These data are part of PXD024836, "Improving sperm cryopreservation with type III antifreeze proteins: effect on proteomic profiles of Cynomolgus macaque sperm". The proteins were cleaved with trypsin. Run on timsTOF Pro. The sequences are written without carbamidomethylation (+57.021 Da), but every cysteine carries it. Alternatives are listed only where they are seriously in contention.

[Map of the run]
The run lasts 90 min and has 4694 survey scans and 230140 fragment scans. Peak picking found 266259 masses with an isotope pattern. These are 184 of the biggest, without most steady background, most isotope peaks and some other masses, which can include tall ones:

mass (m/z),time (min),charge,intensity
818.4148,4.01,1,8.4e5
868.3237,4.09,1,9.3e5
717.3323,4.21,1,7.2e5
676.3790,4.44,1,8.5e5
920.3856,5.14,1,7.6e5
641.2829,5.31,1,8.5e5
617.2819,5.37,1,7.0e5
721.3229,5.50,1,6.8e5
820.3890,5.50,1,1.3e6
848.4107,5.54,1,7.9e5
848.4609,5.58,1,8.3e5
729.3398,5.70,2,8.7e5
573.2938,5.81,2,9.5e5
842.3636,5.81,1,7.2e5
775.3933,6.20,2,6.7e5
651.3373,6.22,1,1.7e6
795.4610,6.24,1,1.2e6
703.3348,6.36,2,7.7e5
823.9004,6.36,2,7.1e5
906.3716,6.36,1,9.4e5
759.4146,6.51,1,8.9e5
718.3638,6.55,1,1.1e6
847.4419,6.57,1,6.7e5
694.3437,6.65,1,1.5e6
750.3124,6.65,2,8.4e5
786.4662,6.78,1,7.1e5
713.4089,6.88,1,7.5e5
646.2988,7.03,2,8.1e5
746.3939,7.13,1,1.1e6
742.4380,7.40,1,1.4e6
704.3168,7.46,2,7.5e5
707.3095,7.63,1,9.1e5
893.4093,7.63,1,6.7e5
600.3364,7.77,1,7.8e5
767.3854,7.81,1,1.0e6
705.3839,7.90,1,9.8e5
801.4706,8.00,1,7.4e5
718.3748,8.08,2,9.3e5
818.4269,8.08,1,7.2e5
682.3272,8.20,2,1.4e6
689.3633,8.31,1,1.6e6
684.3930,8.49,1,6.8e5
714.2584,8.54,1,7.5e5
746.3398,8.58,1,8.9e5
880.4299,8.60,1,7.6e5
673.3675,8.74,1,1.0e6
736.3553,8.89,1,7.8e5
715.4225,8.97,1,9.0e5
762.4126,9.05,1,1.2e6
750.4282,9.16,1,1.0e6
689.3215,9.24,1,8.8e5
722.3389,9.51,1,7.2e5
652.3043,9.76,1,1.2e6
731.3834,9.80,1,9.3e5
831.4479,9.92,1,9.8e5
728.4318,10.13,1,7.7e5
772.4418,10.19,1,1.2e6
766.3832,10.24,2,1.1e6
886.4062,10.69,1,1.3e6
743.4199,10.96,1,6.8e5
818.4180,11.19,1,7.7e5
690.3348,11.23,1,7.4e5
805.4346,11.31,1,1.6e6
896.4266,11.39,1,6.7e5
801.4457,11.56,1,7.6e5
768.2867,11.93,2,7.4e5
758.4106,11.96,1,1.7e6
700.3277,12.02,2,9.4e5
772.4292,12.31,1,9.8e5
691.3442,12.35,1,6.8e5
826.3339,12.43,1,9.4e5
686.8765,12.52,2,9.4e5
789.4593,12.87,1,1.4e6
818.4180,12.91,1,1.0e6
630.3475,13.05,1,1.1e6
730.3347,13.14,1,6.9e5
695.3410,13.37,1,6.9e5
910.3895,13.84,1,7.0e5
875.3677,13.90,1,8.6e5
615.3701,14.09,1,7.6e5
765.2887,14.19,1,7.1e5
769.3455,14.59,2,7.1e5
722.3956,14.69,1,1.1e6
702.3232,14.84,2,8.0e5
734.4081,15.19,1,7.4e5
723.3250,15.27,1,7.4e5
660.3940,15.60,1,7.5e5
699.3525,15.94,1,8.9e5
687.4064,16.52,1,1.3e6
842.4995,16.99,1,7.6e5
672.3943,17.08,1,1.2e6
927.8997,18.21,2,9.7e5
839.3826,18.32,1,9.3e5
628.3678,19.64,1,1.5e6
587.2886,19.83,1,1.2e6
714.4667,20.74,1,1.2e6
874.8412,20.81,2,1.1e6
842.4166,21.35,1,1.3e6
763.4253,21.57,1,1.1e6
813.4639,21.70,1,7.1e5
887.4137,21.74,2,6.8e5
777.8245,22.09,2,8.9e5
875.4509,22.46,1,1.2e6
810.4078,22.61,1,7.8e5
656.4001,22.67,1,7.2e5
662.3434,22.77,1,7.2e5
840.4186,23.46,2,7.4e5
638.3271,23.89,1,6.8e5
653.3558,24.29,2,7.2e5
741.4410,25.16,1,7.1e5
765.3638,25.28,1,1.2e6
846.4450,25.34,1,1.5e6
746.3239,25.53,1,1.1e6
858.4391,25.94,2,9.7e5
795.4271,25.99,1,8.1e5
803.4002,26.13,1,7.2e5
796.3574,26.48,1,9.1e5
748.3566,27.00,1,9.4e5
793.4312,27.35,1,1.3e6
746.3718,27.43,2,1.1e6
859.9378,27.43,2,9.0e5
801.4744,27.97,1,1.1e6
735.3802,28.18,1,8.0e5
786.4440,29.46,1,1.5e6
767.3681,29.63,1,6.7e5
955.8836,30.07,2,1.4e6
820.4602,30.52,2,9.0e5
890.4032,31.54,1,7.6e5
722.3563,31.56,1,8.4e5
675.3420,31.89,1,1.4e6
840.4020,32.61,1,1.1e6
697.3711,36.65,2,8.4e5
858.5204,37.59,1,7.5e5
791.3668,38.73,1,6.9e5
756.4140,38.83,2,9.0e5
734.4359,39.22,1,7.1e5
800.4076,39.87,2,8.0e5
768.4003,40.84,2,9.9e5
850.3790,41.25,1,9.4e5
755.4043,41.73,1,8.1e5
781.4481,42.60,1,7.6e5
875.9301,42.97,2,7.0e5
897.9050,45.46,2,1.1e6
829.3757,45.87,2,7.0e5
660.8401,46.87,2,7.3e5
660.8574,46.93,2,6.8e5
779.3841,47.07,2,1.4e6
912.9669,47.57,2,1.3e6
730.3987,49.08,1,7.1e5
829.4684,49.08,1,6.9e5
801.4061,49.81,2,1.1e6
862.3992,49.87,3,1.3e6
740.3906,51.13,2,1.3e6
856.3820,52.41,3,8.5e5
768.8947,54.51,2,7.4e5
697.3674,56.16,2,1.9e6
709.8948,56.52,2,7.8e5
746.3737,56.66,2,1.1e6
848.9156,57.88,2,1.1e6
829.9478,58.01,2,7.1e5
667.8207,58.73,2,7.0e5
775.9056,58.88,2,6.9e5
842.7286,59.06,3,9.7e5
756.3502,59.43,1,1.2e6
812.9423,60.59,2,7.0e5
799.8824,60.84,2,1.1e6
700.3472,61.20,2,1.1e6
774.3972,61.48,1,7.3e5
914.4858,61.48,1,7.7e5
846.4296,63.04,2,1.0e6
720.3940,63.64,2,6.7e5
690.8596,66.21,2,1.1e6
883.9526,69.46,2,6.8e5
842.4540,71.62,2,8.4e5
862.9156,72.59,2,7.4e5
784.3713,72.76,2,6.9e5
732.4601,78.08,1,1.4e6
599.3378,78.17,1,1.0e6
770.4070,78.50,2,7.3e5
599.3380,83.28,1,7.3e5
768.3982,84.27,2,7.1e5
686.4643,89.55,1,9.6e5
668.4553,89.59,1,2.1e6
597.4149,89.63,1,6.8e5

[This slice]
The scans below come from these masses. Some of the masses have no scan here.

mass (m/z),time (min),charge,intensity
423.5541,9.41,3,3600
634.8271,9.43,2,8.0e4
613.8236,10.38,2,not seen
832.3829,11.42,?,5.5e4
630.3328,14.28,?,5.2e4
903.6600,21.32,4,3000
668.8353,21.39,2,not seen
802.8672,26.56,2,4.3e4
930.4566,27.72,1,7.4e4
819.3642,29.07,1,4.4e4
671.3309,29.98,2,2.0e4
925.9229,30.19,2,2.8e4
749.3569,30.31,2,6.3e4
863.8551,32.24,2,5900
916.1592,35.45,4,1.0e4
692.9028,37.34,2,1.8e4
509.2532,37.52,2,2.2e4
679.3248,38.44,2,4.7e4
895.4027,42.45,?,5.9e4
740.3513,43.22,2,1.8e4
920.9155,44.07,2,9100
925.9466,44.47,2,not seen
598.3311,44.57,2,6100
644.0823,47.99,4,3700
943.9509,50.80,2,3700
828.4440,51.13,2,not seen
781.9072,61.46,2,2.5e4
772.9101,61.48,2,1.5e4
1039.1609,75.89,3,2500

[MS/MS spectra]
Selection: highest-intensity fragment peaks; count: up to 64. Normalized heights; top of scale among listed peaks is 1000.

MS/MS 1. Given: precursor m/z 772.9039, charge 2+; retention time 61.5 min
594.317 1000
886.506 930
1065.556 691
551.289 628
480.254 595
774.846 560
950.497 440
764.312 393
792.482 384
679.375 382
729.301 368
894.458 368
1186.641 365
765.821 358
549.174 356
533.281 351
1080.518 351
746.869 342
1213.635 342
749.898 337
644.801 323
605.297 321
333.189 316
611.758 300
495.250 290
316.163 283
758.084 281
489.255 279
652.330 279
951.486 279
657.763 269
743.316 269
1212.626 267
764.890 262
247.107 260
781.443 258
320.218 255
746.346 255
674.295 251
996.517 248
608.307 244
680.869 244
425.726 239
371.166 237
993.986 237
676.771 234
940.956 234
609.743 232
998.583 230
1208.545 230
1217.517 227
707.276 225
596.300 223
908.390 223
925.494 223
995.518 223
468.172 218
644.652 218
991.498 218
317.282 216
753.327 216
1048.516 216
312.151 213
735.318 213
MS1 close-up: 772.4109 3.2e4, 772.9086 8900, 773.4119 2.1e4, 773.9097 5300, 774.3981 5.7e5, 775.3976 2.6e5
Fragment ions: no ion series assigned
Peptide: unknown

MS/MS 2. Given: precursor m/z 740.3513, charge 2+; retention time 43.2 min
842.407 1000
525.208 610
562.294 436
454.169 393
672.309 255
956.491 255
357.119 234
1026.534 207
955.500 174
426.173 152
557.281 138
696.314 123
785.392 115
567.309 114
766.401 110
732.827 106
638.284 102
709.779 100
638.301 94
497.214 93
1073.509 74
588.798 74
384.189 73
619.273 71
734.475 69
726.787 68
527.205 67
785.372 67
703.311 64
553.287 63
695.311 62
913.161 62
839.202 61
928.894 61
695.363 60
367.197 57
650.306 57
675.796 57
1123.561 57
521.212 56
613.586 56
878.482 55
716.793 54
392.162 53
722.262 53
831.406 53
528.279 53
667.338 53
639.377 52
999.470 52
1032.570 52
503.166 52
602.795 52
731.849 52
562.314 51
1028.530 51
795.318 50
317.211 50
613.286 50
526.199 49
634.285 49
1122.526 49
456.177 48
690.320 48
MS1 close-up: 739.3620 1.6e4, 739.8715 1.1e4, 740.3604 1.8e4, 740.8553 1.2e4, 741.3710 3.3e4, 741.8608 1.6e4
Fragment ions: y4 557.281, y5 +D 672.309, y6 +I 785.392, y7 +G 842.407, y8 +L 955.500, y9 +A 1026.534, y10++ +P 562.294, b3 +[Glu->pyro-Glu]-EMN 357.119, b4 +P 454.169, b5 +A 525.208, b6 +L 638.284, b7 +G 695.311, y6-H2O++ 384.189, y10-H2O++ 553.287, a5 497.214, internal PALGID 567.309
Peptide: [Glu->pyro-Glu]-EMNPALGIDCLHK
Reliability: leaning

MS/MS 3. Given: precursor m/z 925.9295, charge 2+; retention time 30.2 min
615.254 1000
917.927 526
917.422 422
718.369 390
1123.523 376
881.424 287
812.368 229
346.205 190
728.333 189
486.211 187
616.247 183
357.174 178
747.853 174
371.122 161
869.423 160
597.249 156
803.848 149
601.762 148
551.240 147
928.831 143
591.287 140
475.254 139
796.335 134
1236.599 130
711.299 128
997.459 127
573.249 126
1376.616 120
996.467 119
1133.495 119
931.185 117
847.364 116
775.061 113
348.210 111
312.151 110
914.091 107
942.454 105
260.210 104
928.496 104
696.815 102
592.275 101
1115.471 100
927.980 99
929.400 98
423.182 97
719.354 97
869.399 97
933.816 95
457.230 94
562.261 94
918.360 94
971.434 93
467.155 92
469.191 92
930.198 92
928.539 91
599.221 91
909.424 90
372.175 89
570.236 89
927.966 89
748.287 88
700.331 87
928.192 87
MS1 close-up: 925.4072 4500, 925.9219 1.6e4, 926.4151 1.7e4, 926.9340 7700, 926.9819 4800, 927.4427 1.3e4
Fragment ions: y3 +AQK 346.205, y4 +E 475.254, y6 +KD 718.369, y7 +Y 881.424, y9 +QN 1123.523, y9++ 562.261, y10 +I 1236.599, y12++ +EE 747.853, y13++ +E 812.368, b3 +NLE 357.174, b4 +E 486.211, b5 +E 615.254, b6 +I 728.333, b9 +QNY 1133.495, b11 +KD 1376.616, y4-H2O 457.230, y5-NH3 573.249, y13-NH3++ 803.848, b4-NH3 469.191, b5-H2O 597.249, b6-NH3 711.299, b9-H2O 1115.471, precursor-NH3++ 917.422, internal LEE 372.175, precursor-NH3++ isotope 917.927
Peptide: NLEEEIQNYKDEAQK
Reliability: confident

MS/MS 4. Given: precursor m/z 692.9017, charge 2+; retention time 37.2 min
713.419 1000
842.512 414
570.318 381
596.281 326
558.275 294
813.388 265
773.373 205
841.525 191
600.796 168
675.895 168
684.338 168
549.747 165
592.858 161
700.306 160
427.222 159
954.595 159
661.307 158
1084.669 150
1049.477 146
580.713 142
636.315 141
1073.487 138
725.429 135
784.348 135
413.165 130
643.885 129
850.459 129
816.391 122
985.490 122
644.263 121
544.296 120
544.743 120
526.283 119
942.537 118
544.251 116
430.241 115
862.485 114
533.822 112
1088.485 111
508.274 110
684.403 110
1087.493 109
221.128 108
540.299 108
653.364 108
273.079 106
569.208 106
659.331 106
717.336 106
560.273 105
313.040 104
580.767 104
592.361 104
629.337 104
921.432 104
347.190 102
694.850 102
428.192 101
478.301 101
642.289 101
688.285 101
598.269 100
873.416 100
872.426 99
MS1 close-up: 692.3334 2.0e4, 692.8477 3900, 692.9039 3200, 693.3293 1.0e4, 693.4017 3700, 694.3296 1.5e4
Fragment ions: y6 713.419, y7 +K 841.525, y8 +L 954.595, b5 544.296, y9-NH3++ 533.822, b5-H2O 526.283, b10-H2O++ 540.299, precursor-NH3++ 684.403
Peptide: TTVELKPSIQLR
Reliability: tentative

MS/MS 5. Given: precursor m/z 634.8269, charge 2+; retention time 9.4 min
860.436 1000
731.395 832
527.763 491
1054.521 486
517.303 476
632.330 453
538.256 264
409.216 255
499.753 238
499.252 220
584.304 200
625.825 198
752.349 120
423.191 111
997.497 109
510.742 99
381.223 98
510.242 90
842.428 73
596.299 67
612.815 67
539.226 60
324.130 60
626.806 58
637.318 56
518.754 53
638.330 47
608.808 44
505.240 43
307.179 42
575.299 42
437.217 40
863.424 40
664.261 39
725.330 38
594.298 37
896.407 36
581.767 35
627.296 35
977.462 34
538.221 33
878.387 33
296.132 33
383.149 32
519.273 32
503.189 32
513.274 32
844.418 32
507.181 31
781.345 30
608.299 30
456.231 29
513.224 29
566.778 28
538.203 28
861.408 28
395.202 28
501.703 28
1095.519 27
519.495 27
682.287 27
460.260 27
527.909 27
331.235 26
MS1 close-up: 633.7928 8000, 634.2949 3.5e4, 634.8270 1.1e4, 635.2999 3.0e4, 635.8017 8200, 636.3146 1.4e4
Fragment ions: y5 517.303, y6 +D 632.330, y7 +V 731.395, y8 +E 860.436, y9 +H 997.497, y9++ 499.252, y10 +G 1054.521, y10++ 527.763, y11++ +I 584.304, b4 409.216, b5 +E 538.256, b6 +V 637.318, b7 +D 752.349, b9 +GS 896.407, y8-H2O 842.428, y10-H2O++ 518.754, y11-H2O++ 575.299, b9-H2O 878.387, b10-H2O 977.462, a4 381.223, precursor-H2O++ 625.825, internal GHE 324.130, internal GHEV 423.191, y9++ isotope 499.753
Peptide: TIGHEVDGSVVR
Reliability: confident

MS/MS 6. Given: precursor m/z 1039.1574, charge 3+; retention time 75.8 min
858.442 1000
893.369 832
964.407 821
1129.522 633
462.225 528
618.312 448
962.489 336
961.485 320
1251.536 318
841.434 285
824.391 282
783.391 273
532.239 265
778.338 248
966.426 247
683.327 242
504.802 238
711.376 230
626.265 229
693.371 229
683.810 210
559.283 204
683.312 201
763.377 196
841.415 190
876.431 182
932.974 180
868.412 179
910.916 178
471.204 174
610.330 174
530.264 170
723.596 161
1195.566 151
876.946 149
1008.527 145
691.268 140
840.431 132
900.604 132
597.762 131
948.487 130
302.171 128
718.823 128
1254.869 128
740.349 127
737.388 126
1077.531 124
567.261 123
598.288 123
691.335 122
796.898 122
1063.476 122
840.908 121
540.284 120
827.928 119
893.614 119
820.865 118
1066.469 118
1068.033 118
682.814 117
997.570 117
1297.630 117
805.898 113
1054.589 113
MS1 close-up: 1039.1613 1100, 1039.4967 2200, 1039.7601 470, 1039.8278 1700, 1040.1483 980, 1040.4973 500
Fragment ions: y4 462.225, y6 +GV 618.312, y7 +C 778.338, y8 +D 893.369, y9 +A 964.407, y10 +V 1063.476, y10++ 532.239, y11++ +M 597.762, y12 +G 1251.536, y12++ 626.265, y13++ +L 682.814, y23++ 1129.522, b6 610.330, b7 +T 711.376, b8 +F 858.442, b7-H2O 693.371, b8-H2O 840.431, internal PAAATF 559.283
Peptide: WLPAAATFPVQDPASGAALGMVADCGVSEAR
Reliability: fairly confident

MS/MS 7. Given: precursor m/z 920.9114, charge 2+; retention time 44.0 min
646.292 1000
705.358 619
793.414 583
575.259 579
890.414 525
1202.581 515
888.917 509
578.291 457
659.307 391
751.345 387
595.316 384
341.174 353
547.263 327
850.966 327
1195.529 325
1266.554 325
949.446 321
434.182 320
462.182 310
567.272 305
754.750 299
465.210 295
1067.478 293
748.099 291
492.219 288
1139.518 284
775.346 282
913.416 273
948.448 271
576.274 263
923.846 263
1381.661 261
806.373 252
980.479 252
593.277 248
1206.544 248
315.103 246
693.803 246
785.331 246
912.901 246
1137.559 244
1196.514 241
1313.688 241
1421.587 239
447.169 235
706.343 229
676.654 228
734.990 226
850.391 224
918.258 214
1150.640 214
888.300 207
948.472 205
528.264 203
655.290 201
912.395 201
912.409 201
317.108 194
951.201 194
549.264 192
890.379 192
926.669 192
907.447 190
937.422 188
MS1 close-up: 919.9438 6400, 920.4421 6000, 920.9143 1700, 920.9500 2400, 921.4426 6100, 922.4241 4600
Fragment ions: no ion series assigned
Peptide: no reliable match

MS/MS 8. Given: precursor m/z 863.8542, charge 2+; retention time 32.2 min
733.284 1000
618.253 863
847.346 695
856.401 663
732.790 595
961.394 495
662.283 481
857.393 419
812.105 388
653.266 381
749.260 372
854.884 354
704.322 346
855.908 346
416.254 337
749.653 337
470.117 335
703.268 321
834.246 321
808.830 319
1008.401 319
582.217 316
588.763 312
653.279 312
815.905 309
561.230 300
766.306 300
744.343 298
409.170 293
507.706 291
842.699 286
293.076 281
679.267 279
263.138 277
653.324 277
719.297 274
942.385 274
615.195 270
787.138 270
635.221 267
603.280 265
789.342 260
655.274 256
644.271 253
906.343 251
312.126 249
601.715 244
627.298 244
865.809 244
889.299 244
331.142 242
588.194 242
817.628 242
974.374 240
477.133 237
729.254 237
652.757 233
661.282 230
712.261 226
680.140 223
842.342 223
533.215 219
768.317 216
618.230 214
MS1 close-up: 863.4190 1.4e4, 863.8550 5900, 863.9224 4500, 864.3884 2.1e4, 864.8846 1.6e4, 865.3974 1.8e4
Fragment ions: y2 +ML 263.138, y6 766.306, y8 +QN 1008.401, b6 618.253, b7 +T 719.297, b8 +Q 847.346, b9 +N 961.394, y4-H2O 533.215
Peptide: GEGTCITQNSQQCML
Reliability: leaning

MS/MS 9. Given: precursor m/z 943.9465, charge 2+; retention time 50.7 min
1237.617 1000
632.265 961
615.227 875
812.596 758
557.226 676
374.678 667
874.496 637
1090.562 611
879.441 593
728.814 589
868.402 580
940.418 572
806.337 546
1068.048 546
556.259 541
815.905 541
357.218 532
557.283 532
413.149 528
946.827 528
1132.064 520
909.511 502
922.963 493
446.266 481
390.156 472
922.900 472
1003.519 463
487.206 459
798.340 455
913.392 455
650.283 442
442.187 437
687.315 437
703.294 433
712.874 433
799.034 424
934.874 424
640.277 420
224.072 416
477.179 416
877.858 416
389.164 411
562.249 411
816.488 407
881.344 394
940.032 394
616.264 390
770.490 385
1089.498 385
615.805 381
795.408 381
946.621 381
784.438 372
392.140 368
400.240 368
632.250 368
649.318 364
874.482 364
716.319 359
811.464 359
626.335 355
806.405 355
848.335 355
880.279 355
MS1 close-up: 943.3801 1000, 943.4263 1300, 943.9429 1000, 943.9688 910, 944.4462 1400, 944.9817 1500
Fragment ions: y4 446.266, y8 874.496, y9 +E 1003.519, y10 +S 1090.562, y11 +F 1237.617, y15++ 879.441, b4 487.206, b5 +Y 650.283, y3-H2O 357.218, y14-H2O++ 806.405, b5-H2O 632.265
Peptide: EQQTYFSESEIVAISR
Reliability: tentative

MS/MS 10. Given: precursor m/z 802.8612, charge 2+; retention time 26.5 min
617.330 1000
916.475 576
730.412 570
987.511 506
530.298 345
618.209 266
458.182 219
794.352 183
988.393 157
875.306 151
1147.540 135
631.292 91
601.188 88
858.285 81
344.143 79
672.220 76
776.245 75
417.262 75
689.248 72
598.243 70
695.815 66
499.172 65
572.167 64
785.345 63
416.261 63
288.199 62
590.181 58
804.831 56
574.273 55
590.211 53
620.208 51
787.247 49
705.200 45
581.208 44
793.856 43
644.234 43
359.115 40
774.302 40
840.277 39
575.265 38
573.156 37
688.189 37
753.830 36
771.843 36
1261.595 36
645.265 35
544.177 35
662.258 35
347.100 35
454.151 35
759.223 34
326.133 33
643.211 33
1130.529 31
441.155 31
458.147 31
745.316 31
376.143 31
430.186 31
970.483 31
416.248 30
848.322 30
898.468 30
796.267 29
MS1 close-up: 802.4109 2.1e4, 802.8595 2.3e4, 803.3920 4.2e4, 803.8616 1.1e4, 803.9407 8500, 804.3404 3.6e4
Fragment ions: y2 +LR 288.199, y3 +Q 416.261, y4 +N 530.298, y5 +S 617.330, y6 +L 730.412, y8 +DA 916.475, y9 +A 987.511, y10 +C 1147.540, y10++ 574.273, y11++ +N 631.292, y12++ +E 695.815, b3 +VDE 344.143, b4 +N 458.182, b5 +C 618.209, b6 +A 689.248, b8 +DA 875.306, b9 +L 988.393, y8-H2O 898.468, y9-NH3 970.483, b3-H2O 326.133, b4-NH3 441.155, b5-NH3 601.188, b6-NH3 672.220, b7-NH3 787.247, b8-NH3 858.285, a4 430.186, precursor-H2O++ 793.856, precursor-NH3++ 794.352, internal CAD 347.100, internal DEN 359.115
Peptide: VDENCADALSNQLR
Reliability: confident

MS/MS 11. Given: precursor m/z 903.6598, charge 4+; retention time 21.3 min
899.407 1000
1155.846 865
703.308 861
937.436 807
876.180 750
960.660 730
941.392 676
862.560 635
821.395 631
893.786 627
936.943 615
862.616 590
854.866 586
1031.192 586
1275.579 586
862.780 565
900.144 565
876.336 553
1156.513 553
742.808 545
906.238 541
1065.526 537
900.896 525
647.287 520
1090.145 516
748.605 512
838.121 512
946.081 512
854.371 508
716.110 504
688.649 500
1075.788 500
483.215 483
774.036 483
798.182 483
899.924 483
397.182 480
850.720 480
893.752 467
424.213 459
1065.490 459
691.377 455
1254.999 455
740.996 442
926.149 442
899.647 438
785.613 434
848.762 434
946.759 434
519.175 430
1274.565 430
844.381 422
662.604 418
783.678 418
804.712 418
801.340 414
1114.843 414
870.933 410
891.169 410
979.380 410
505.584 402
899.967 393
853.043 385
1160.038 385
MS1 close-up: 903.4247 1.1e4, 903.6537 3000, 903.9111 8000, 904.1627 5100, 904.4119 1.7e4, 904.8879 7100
Fragment ions: no ion series assigned
Peptide: unknown

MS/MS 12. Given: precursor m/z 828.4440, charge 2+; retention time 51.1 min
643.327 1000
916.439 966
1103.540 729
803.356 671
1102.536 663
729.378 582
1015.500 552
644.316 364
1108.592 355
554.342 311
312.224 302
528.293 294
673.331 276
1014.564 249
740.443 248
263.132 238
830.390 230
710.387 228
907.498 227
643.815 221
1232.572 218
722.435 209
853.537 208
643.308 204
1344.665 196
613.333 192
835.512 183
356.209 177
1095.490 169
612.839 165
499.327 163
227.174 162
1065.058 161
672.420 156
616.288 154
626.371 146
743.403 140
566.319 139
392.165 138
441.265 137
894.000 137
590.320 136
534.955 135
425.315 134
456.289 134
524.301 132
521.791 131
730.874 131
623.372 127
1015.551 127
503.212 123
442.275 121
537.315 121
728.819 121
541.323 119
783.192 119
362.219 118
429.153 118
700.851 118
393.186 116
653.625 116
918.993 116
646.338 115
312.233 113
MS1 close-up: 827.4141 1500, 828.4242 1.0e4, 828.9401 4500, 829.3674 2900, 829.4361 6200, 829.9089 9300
Fragment ions: y5 643.327, y6 +C 803.356, y7 +L 916.439, y8 +V 1015.500, y9 +S 1102.536, y10++ +E 616.288, y11 +I 1344.665, y12++ +I 729.378, b3 +VVI 312.224, b4 +I 425.315, b5 +E 554.342, b7 +SV 740.443, b8 +L 853.537, b6-H2O 623.372, b7-H2O 722.435, b8-H2O 835.512, y9 isotope 1103.540
Peptide: VVIIESVLCPSHFR
Reliability: confident

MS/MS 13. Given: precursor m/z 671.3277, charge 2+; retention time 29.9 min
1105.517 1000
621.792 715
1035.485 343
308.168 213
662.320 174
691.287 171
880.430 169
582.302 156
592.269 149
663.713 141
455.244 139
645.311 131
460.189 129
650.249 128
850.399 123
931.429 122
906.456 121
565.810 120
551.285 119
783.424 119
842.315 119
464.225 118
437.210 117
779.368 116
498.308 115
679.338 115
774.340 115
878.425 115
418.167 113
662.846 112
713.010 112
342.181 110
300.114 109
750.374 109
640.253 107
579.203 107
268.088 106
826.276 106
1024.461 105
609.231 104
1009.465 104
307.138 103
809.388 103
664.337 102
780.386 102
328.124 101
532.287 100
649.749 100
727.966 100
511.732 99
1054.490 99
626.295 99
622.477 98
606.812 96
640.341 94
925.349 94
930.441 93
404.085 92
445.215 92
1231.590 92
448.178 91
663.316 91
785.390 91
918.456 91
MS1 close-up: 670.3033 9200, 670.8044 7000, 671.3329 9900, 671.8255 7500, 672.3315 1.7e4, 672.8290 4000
Fragment ions: y3 +MWK 464.225, y5 +AQ 663.316, y9 1105.517, y10++ +H 621.792, b3 +VHA 308.168, b4 +E 437.210, b6 +EL 679.338, b7 +A 750.374, b8 +Q 878.425, b9 +M 1009.465, precursor-H2O++ 662.320
Peptide: VHAEELAQMWK
Reliability: confident

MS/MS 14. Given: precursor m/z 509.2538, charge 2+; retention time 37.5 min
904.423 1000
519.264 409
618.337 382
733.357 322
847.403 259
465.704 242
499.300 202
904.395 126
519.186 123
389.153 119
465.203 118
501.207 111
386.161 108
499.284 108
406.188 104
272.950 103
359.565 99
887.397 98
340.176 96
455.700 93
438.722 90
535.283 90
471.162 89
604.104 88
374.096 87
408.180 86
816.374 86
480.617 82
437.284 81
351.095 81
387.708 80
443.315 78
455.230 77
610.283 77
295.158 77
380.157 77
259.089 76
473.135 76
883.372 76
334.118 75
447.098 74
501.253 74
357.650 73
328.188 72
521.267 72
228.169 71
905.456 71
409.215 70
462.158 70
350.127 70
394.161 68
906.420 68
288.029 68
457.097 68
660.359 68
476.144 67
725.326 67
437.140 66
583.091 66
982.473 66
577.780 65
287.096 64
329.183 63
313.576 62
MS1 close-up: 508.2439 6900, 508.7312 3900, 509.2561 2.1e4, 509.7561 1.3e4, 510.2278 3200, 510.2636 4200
Fragment ions: y3 +CAR 406.188, y4 +L 519.264, y5 +V 618.337, y6 +D 733.357, y7 +N 847.403, y8 +G 904.423, y3-NH3 389.153, y4-H2O 501.253, y8-NH3 887.397, internal GND 287.096, internal GNDV 386.161
Peptide: IGNDVLCAR
Reliability: confident

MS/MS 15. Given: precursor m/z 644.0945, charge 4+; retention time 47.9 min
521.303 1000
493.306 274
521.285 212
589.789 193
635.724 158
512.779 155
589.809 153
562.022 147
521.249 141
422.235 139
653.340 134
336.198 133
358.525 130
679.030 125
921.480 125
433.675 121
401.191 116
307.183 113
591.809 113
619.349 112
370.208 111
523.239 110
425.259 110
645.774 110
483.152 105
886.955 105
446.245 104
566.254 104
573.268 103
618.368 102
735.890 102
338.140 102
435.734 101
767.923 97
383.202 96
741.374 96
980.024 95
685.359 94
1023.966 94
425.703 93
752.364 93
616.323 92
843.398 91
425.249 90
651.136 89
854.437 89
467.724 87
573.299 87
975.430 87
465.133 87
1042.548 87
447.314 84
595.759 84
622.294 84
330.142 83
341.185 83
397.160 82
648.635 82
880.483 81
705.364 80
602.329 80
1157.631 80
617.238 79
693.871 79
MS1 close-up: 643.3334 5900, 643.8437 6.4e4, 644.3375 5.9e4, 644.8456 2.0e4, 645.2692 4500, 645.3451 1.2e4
Fragment ions: y9++ 521.285, y10++ +H 589.809, b5 422.235, b6 +V 521.303, b7 +P 618.368, y9-NH3++ 512.779, y16-NH3++ 921.480
Peptide: PPGLGVPPPQTLQLHSVTHVIEEK
Reliability: doubtful

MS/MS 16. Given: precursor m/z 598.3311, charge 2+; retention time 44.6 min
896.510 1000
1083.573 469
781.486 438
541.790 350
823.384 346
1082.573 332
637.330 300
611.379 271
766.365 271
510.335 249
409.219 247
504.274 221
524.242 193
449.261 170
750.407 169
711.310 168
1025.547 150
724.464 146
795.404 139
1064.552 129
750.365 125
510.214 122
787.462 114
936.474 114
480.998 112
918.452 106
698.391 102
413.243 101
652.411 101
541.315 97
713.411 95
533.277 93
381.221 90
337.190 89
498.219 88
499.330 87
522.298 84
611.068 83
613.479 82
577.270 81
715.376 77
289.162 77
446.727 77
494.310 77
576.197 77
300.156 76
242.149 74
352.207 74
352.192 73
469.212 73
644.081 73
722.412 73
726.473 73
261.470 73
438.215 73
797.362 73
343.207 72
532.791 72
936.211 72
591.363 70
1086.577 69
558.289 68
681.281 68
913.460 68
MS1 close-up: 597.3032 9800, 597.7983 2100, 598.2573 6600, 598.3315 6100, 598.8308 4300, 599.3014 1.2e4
Fragment ions: y4 504.274, y7 +IVA 787.462, y10 +TGH 1082.573, y10++ 541.790, b4 409.219, b5 +I 522.298, b9 936.474, y10-H2O++ 532.791, y10-NH3++ 533.277, b9-H2O 918.452, a4 381.221, a5 494.310
Peptide: LTGHIVAEDLK
Reliability: fairly confident

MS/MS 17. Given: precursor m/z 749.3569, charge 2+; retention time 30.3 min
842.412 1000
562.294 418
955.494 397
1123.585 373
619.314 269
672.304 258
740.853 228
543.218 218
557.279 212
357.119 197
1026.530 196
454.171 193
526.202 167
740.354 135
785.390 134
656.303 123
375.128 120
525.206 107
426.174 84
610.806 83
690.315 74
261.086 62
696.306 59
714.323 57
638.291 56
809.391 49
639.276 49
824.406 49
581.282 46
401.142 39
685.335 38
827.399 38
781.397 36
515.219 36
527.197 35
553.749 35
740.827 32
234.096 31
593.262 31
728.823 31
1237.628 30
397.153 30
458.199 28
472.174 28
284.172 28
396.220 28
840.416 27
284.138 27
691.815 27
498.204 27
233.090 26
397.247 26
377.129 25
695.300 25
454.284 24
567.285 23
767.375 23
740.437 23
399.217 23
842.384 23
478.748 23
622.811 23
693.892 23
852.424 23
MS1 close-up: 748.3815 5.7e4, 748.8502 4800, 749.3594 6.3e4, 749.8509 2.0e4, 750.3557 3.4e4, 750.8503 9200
Fragment ions: y2 +HK 284.172, y3 +L 397.247, y4 +C 557.279, y5 +D 672.304, y6 +I 785.390, y7 +G 842.412, y8 +L 955.494, y9 +A 1026.530, y10 +P 1123.585, y10++ 562.294, y11 +N 1237.628, y11++ 619.314, b2 +EM 261.086, b3 +N 375.128, b4 +P 472.174, b5 +A 543.218, b6 +L 656.303, y6-H2O 767.375, y7-H2O 824.406, y11-NH3++ 610.806, b3-H2O 357.119, b4-H2O 454.171, b5-H2O 525.206, b6-H2O 638.291, b6-NH3 639.276, b7-H2O 695.300, b7-NH3 696.306, b8-NH3 809.391, a2 233.090, precursor-H2O++ 740.354, precursor-NH3++ 740.853, internal NPAL 396.220, internal LGID 399.217, internal DCLH 526.202
Peptide: EMNPALGIDCLHK
Reliability: confident

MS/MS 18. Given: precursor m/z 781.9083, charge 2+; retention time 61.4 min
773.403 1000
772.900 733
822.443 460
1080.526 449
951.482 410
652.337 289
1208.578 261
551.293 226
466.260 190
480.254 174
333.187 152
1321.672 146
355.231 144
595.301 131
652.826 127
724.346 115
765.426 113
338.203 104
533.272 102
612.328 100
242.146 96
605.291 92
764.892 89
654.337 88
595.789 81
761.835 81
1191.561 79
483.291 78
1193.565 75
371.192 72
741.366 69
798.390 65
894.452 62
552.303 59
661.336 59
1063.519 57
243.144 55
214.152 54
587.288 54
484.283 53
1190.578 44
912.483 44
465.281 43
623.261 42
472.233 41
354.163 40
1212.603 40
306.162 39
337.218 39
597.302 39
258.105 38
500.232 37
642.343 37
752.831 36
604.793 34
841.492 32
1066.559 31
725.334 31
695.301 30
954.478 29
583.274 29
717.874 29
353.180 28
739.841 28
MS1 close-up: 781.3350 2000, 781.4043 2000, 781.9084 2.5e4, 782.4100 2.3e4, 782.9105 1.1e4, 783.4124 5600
Fragment ions: y2 +WK 333.187, y3 +F 480.254, y4 +A 551.293, y5 +T 652.337, y6 +L 765.426, y7 +G 822.443, y8 +E 951.482, y9 +E 1080.526, y10 +Q 1208.578, y10++ 604.793, y11 +L 1321.672, y11++ 661.336, y12++ +I 717.874, b2 +QI 242.146, b3 +L 355.231, b4 +Q 483.291, b5 +E 612.328, b6 +E 741.366, b7 +G 798.390, y10-H2O 1190.578, y10-NH3 1191.561, y10-H2O++ 595.789, y11-NH3++ 652.826, b3-H2O 337.218, b3-NH3 338.203, b4-H2O 465.281, b4-NH3 466.260, b5-NH3 595.301, b6-NH3 724.346, b8-NH3 894.452, b11-H2O 1212.603, a2 214.152, precursor-H2O++ 772.900, precursor-NH3++ 773.403, internal QE 258.105, internal LQEE 500.232
Peptide: QILQEEGLTAFWK
Reliability: confident

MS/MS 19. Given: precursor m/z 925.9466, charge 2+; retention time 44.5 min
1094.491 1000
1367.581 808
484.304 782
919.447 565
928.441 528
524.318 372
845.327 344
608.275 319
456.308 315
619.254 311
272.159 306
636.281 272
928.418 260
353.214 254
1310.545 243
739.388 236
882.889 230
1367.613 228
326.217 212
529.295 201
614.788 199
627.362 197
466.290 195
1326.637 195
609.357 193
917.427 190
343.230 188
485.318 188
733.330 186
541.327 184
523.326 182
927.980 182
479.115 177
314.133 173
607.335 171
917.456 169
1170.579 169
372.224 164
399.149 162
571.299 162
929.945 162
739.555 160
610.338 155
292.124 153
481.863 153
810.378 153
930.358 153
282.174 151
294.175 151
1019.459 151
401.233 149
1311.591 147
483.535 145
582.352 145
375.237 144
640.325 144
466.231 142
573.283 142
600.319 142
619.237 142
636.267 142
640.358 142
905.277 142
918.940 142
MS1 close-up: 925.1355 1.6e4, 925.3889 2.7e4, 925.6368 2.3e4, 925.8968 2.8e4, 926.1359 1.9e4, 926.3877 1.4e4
Fragment ions: y4 466.231, y10 1094.491, y12 +SE 1310.545, y13 +G 1367.613, b3 +LAS 272.159, b5 +VL 484.304, b6 +G 541.327, b4-H2O 353.214, b5-H2O 466.290, b6-H2O 523.326, b7-H2O 610.338, b8-H2O 739.388, precursor-NH3++ 917.456, internal SEP 314.133
Peptide: LASVLGSEPSLDSEMTSK
Reliability: fairly confident

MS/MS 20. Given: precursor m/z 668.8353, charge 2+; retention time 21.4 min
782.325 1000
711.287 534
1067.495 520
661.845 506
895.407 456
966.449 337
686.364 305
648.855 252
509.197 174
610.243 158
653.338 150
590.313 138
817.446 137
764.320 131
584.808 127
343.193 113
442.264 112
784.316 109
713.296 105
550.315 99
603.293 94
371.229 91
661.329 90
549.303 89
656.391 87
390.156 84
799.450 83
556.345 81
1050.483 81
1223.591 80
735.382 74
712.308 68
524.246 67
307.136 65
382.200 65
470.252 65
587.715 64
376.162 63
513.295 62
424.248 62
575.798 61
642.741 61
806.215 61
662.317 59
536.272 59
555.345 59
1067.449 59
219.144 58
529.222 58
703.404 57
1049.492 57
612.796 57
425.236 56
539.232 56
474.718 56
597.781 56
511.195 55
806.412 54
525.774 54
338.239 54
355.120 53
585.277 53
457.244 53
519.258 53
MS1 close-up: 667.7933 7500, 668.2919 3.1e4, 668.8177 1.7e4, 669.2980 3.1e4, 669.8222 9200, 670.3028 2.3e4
Fragment ions: y2 +CK 307.136, y4 +SD 509.197, y5 +T 610.243, y6 +T 711.287, y7 +A 782.325, y8 +I 895.407, y9 +A 966.449, y10 +T 1067.495, y12 +GV 1223.591, b4 371.229, b5 +A 442.264, b6 +I 555.345, y7-H2O 764.320, y9-H2O++ 474.718, y10-H2O 1049.492, y10-NH3 1050.483, y12-H2O++ 603.293, b5-H2O 424.248
Peptide: IGVTAIATTSDCK
Reliability: confident

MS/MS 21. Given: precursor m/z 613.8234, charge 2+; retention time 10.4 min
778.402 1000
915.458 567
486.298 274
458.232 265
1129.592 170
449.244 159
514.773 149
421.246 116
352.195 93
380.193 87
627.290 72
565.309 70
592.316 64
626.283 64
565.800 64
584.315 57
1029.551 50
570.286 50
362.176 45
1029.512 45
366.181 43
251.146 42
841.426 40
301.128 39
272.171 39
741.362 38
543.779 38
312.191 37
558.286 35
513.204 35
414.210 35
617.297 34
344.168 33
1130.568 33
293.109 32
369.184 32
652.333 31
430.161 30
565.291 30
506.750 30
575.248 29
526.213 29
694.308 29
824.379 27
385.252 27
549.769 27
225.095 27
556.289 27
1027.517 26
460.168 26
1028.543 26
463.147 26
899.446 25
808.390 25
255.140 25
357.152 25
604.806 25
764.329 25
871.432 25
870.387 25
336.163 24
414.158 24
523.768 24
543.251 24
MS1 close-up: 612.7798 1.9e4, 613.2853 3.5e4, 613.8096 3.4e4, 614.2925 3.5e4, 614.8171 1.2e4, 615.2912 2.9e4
Fragment ions: y2 +PR 272.171, y3 +L 385.252, y4 +T 486.298, y6 +YE 778.402, y7 +H 915.458, y7++ 458.232, y8 +I 1028.543, y8++ 514.773, y9 +T 1129.592, y9++ 565.291, b3 +PTI 312.191, b4 +H 449.244, y2-NH3 255.140, y9-H2O++ 556.289, b6-H2O++ 362.176, b7-H2O 824.379, internal IH 251.146, internal YE 293.109, internal HY 301.128, internal TIH 352.195, internal IHY 414.210, internal IHYE 543.251
Peptide: PTIHYETLPR
Reliability: confident

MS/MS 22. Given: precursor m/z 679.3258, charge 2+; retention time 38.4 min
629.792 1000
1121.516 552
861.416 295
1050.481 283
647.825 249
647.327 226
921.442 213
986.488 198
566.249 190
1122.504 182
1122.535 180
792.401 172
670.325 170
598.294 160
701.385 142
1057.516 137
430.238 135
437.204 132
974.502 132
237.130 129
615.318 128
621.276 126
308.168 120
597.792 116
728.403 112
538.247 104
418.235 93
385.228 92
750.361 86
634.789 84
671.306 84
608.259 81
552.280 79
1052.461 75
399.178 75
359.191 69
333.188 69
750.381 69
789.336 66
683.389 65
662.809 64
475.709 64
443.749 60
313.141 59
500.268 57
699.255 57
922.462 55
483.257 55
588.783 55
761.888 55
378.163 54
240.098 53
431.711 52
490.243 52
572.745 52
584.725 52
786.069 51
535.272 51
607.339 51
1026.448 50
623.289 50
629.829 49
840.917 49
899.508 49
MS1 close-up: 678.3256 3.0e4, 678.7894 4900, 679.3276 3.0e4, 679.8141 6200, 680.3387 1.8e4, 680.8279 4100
Against scan 13, the neutral mass is about 16.00 Da heavier. The peaks in common include that scan's b3, b4 and b7. Shifted by that mass, divided by the ion's charge: that scan's y9 to 1121.516, y10++ to 629.792.
Fragment ions: y2 +WK 333.188, y6 792.401, y7 +E 921.442, y8 +E 1050.481, y9 +A 1121.516, y10++ +H 629.792, b2 +VH 237.130, b3 +A 308.168, b4 +E 437.204, b5 +E 566.249, b7 +LA 750.381, y5-CH4SO 615.318, y6-CH4SO 728.403, y8-CH4SO 986.488, y9-CH4SO 1057.516, y10-CH4SO++ 597.792, y10-NH3++ 621.276, precursor-CH4SO++ 647.327, precursor-H2O++ 670.325, y10-CH4SO++ isotope 598.294, precursor-CH4SO++ isotope 647.825
Peptide: VHAEELAQM[Oxidation]WK
Reliability: confident

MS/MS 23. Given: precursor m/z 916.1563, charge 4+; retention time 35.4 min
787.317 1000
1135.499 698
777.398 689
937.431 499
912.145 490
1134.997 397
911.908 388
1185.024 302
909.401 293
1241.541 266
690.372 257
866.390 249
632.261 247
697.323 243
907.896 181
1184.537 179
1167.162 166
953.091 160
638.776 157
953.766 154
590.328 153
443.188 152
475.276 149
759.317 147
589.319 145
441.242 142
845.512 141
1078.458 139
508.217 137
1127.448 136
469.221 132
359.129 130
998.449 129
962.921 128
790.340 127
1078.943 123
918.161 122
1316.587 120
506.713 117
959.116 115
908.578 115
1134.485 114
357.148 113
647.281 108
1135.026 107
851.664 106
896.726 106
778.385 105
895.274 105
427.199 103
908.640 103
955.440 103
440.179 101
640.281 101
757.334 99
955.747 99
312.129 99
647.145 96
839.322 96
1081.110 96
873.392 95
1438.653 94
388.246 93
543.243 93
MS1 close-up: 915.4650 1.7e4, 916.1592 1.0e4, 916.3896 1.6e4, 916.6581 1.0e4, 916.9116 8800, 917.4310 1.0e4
Fragment ions: y3 +LQK 388.246, y4 +S 475.276, y5 +N 589.319, y6 +T 690.372, y7 +S 777.398, y8 +C 937.431, y8++ 469.221, y11++ +NNQ 647.281, b19++ 1078.943, b20++ +I 1135.499, b20+++ 757.334, b21++ +V 1185.024, b21+++ 790.340, b23+++ +NN 866.390, y11-NH3++ 638.776, y17-H2O++ 955.440, precursor-NH3++++ 911.908, internal NNQ 357.148, internal IVNN 441.242
Peptide: CIHSGAM[Dioxidation]PQNYQDSLGHEVIVNNQCSTNSLQK
Reliability: doubtful

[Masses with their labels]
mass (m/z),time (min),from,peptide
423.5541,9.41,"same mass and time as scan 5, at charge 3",TIGHEVDGSVVR
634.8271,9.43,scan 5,TIGHEVDGSVVR
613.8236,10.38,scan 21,PTIHYETLPR
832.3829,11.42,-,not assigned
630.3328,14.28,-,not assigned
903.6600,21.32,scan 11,not assigned
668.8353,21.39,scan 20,IGVTAIATTSDCK
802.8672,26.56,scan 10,VDENCADALSNQLR
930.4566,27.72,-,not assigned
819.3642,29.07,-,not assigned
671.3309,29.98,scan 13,VHAEELAQMWK
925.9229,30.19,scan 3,NLEEEIQNYKDEAQK
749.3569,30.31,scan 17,EMNPALGIDCLHK
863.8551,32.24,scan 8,GEGTCITQNSQQCML (uncertain)
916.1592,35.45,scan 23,CIHSGAM[Dioxidation]PQNYQDSLGHEVIVNNQCSTNSLQK (only a guess)
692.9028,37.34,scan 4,TTVELKPSIQLR (uncertain)
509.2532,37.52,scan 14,IGNDVLCAR
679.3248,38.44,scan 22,VHAEELAQM[Oxidation]WK
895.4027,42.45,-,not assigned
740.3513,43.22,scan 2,[Glu->pyro-Glu]-EMNPALGIDCLHK (uncertain)
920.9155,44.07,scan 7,not assigned
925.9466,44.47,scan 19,LASVLGSEPSLDSEMTSK
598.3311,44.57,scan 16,LTGHIVAEDLK
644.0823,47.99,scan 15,PPGLGVPPPQTLQLHSVTHVIEEK (only a guess)
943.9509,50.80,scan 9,EQQTYFSESEIVAISR (uncertain)
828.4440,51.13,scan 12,VVIIESVLCPSHFR
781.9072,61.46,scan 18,QILQEEGLTAFWK
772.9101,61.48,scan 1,not assigned
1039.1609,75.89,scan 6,WLPAAATFPVQDPASGAALGMVADCGVSEAR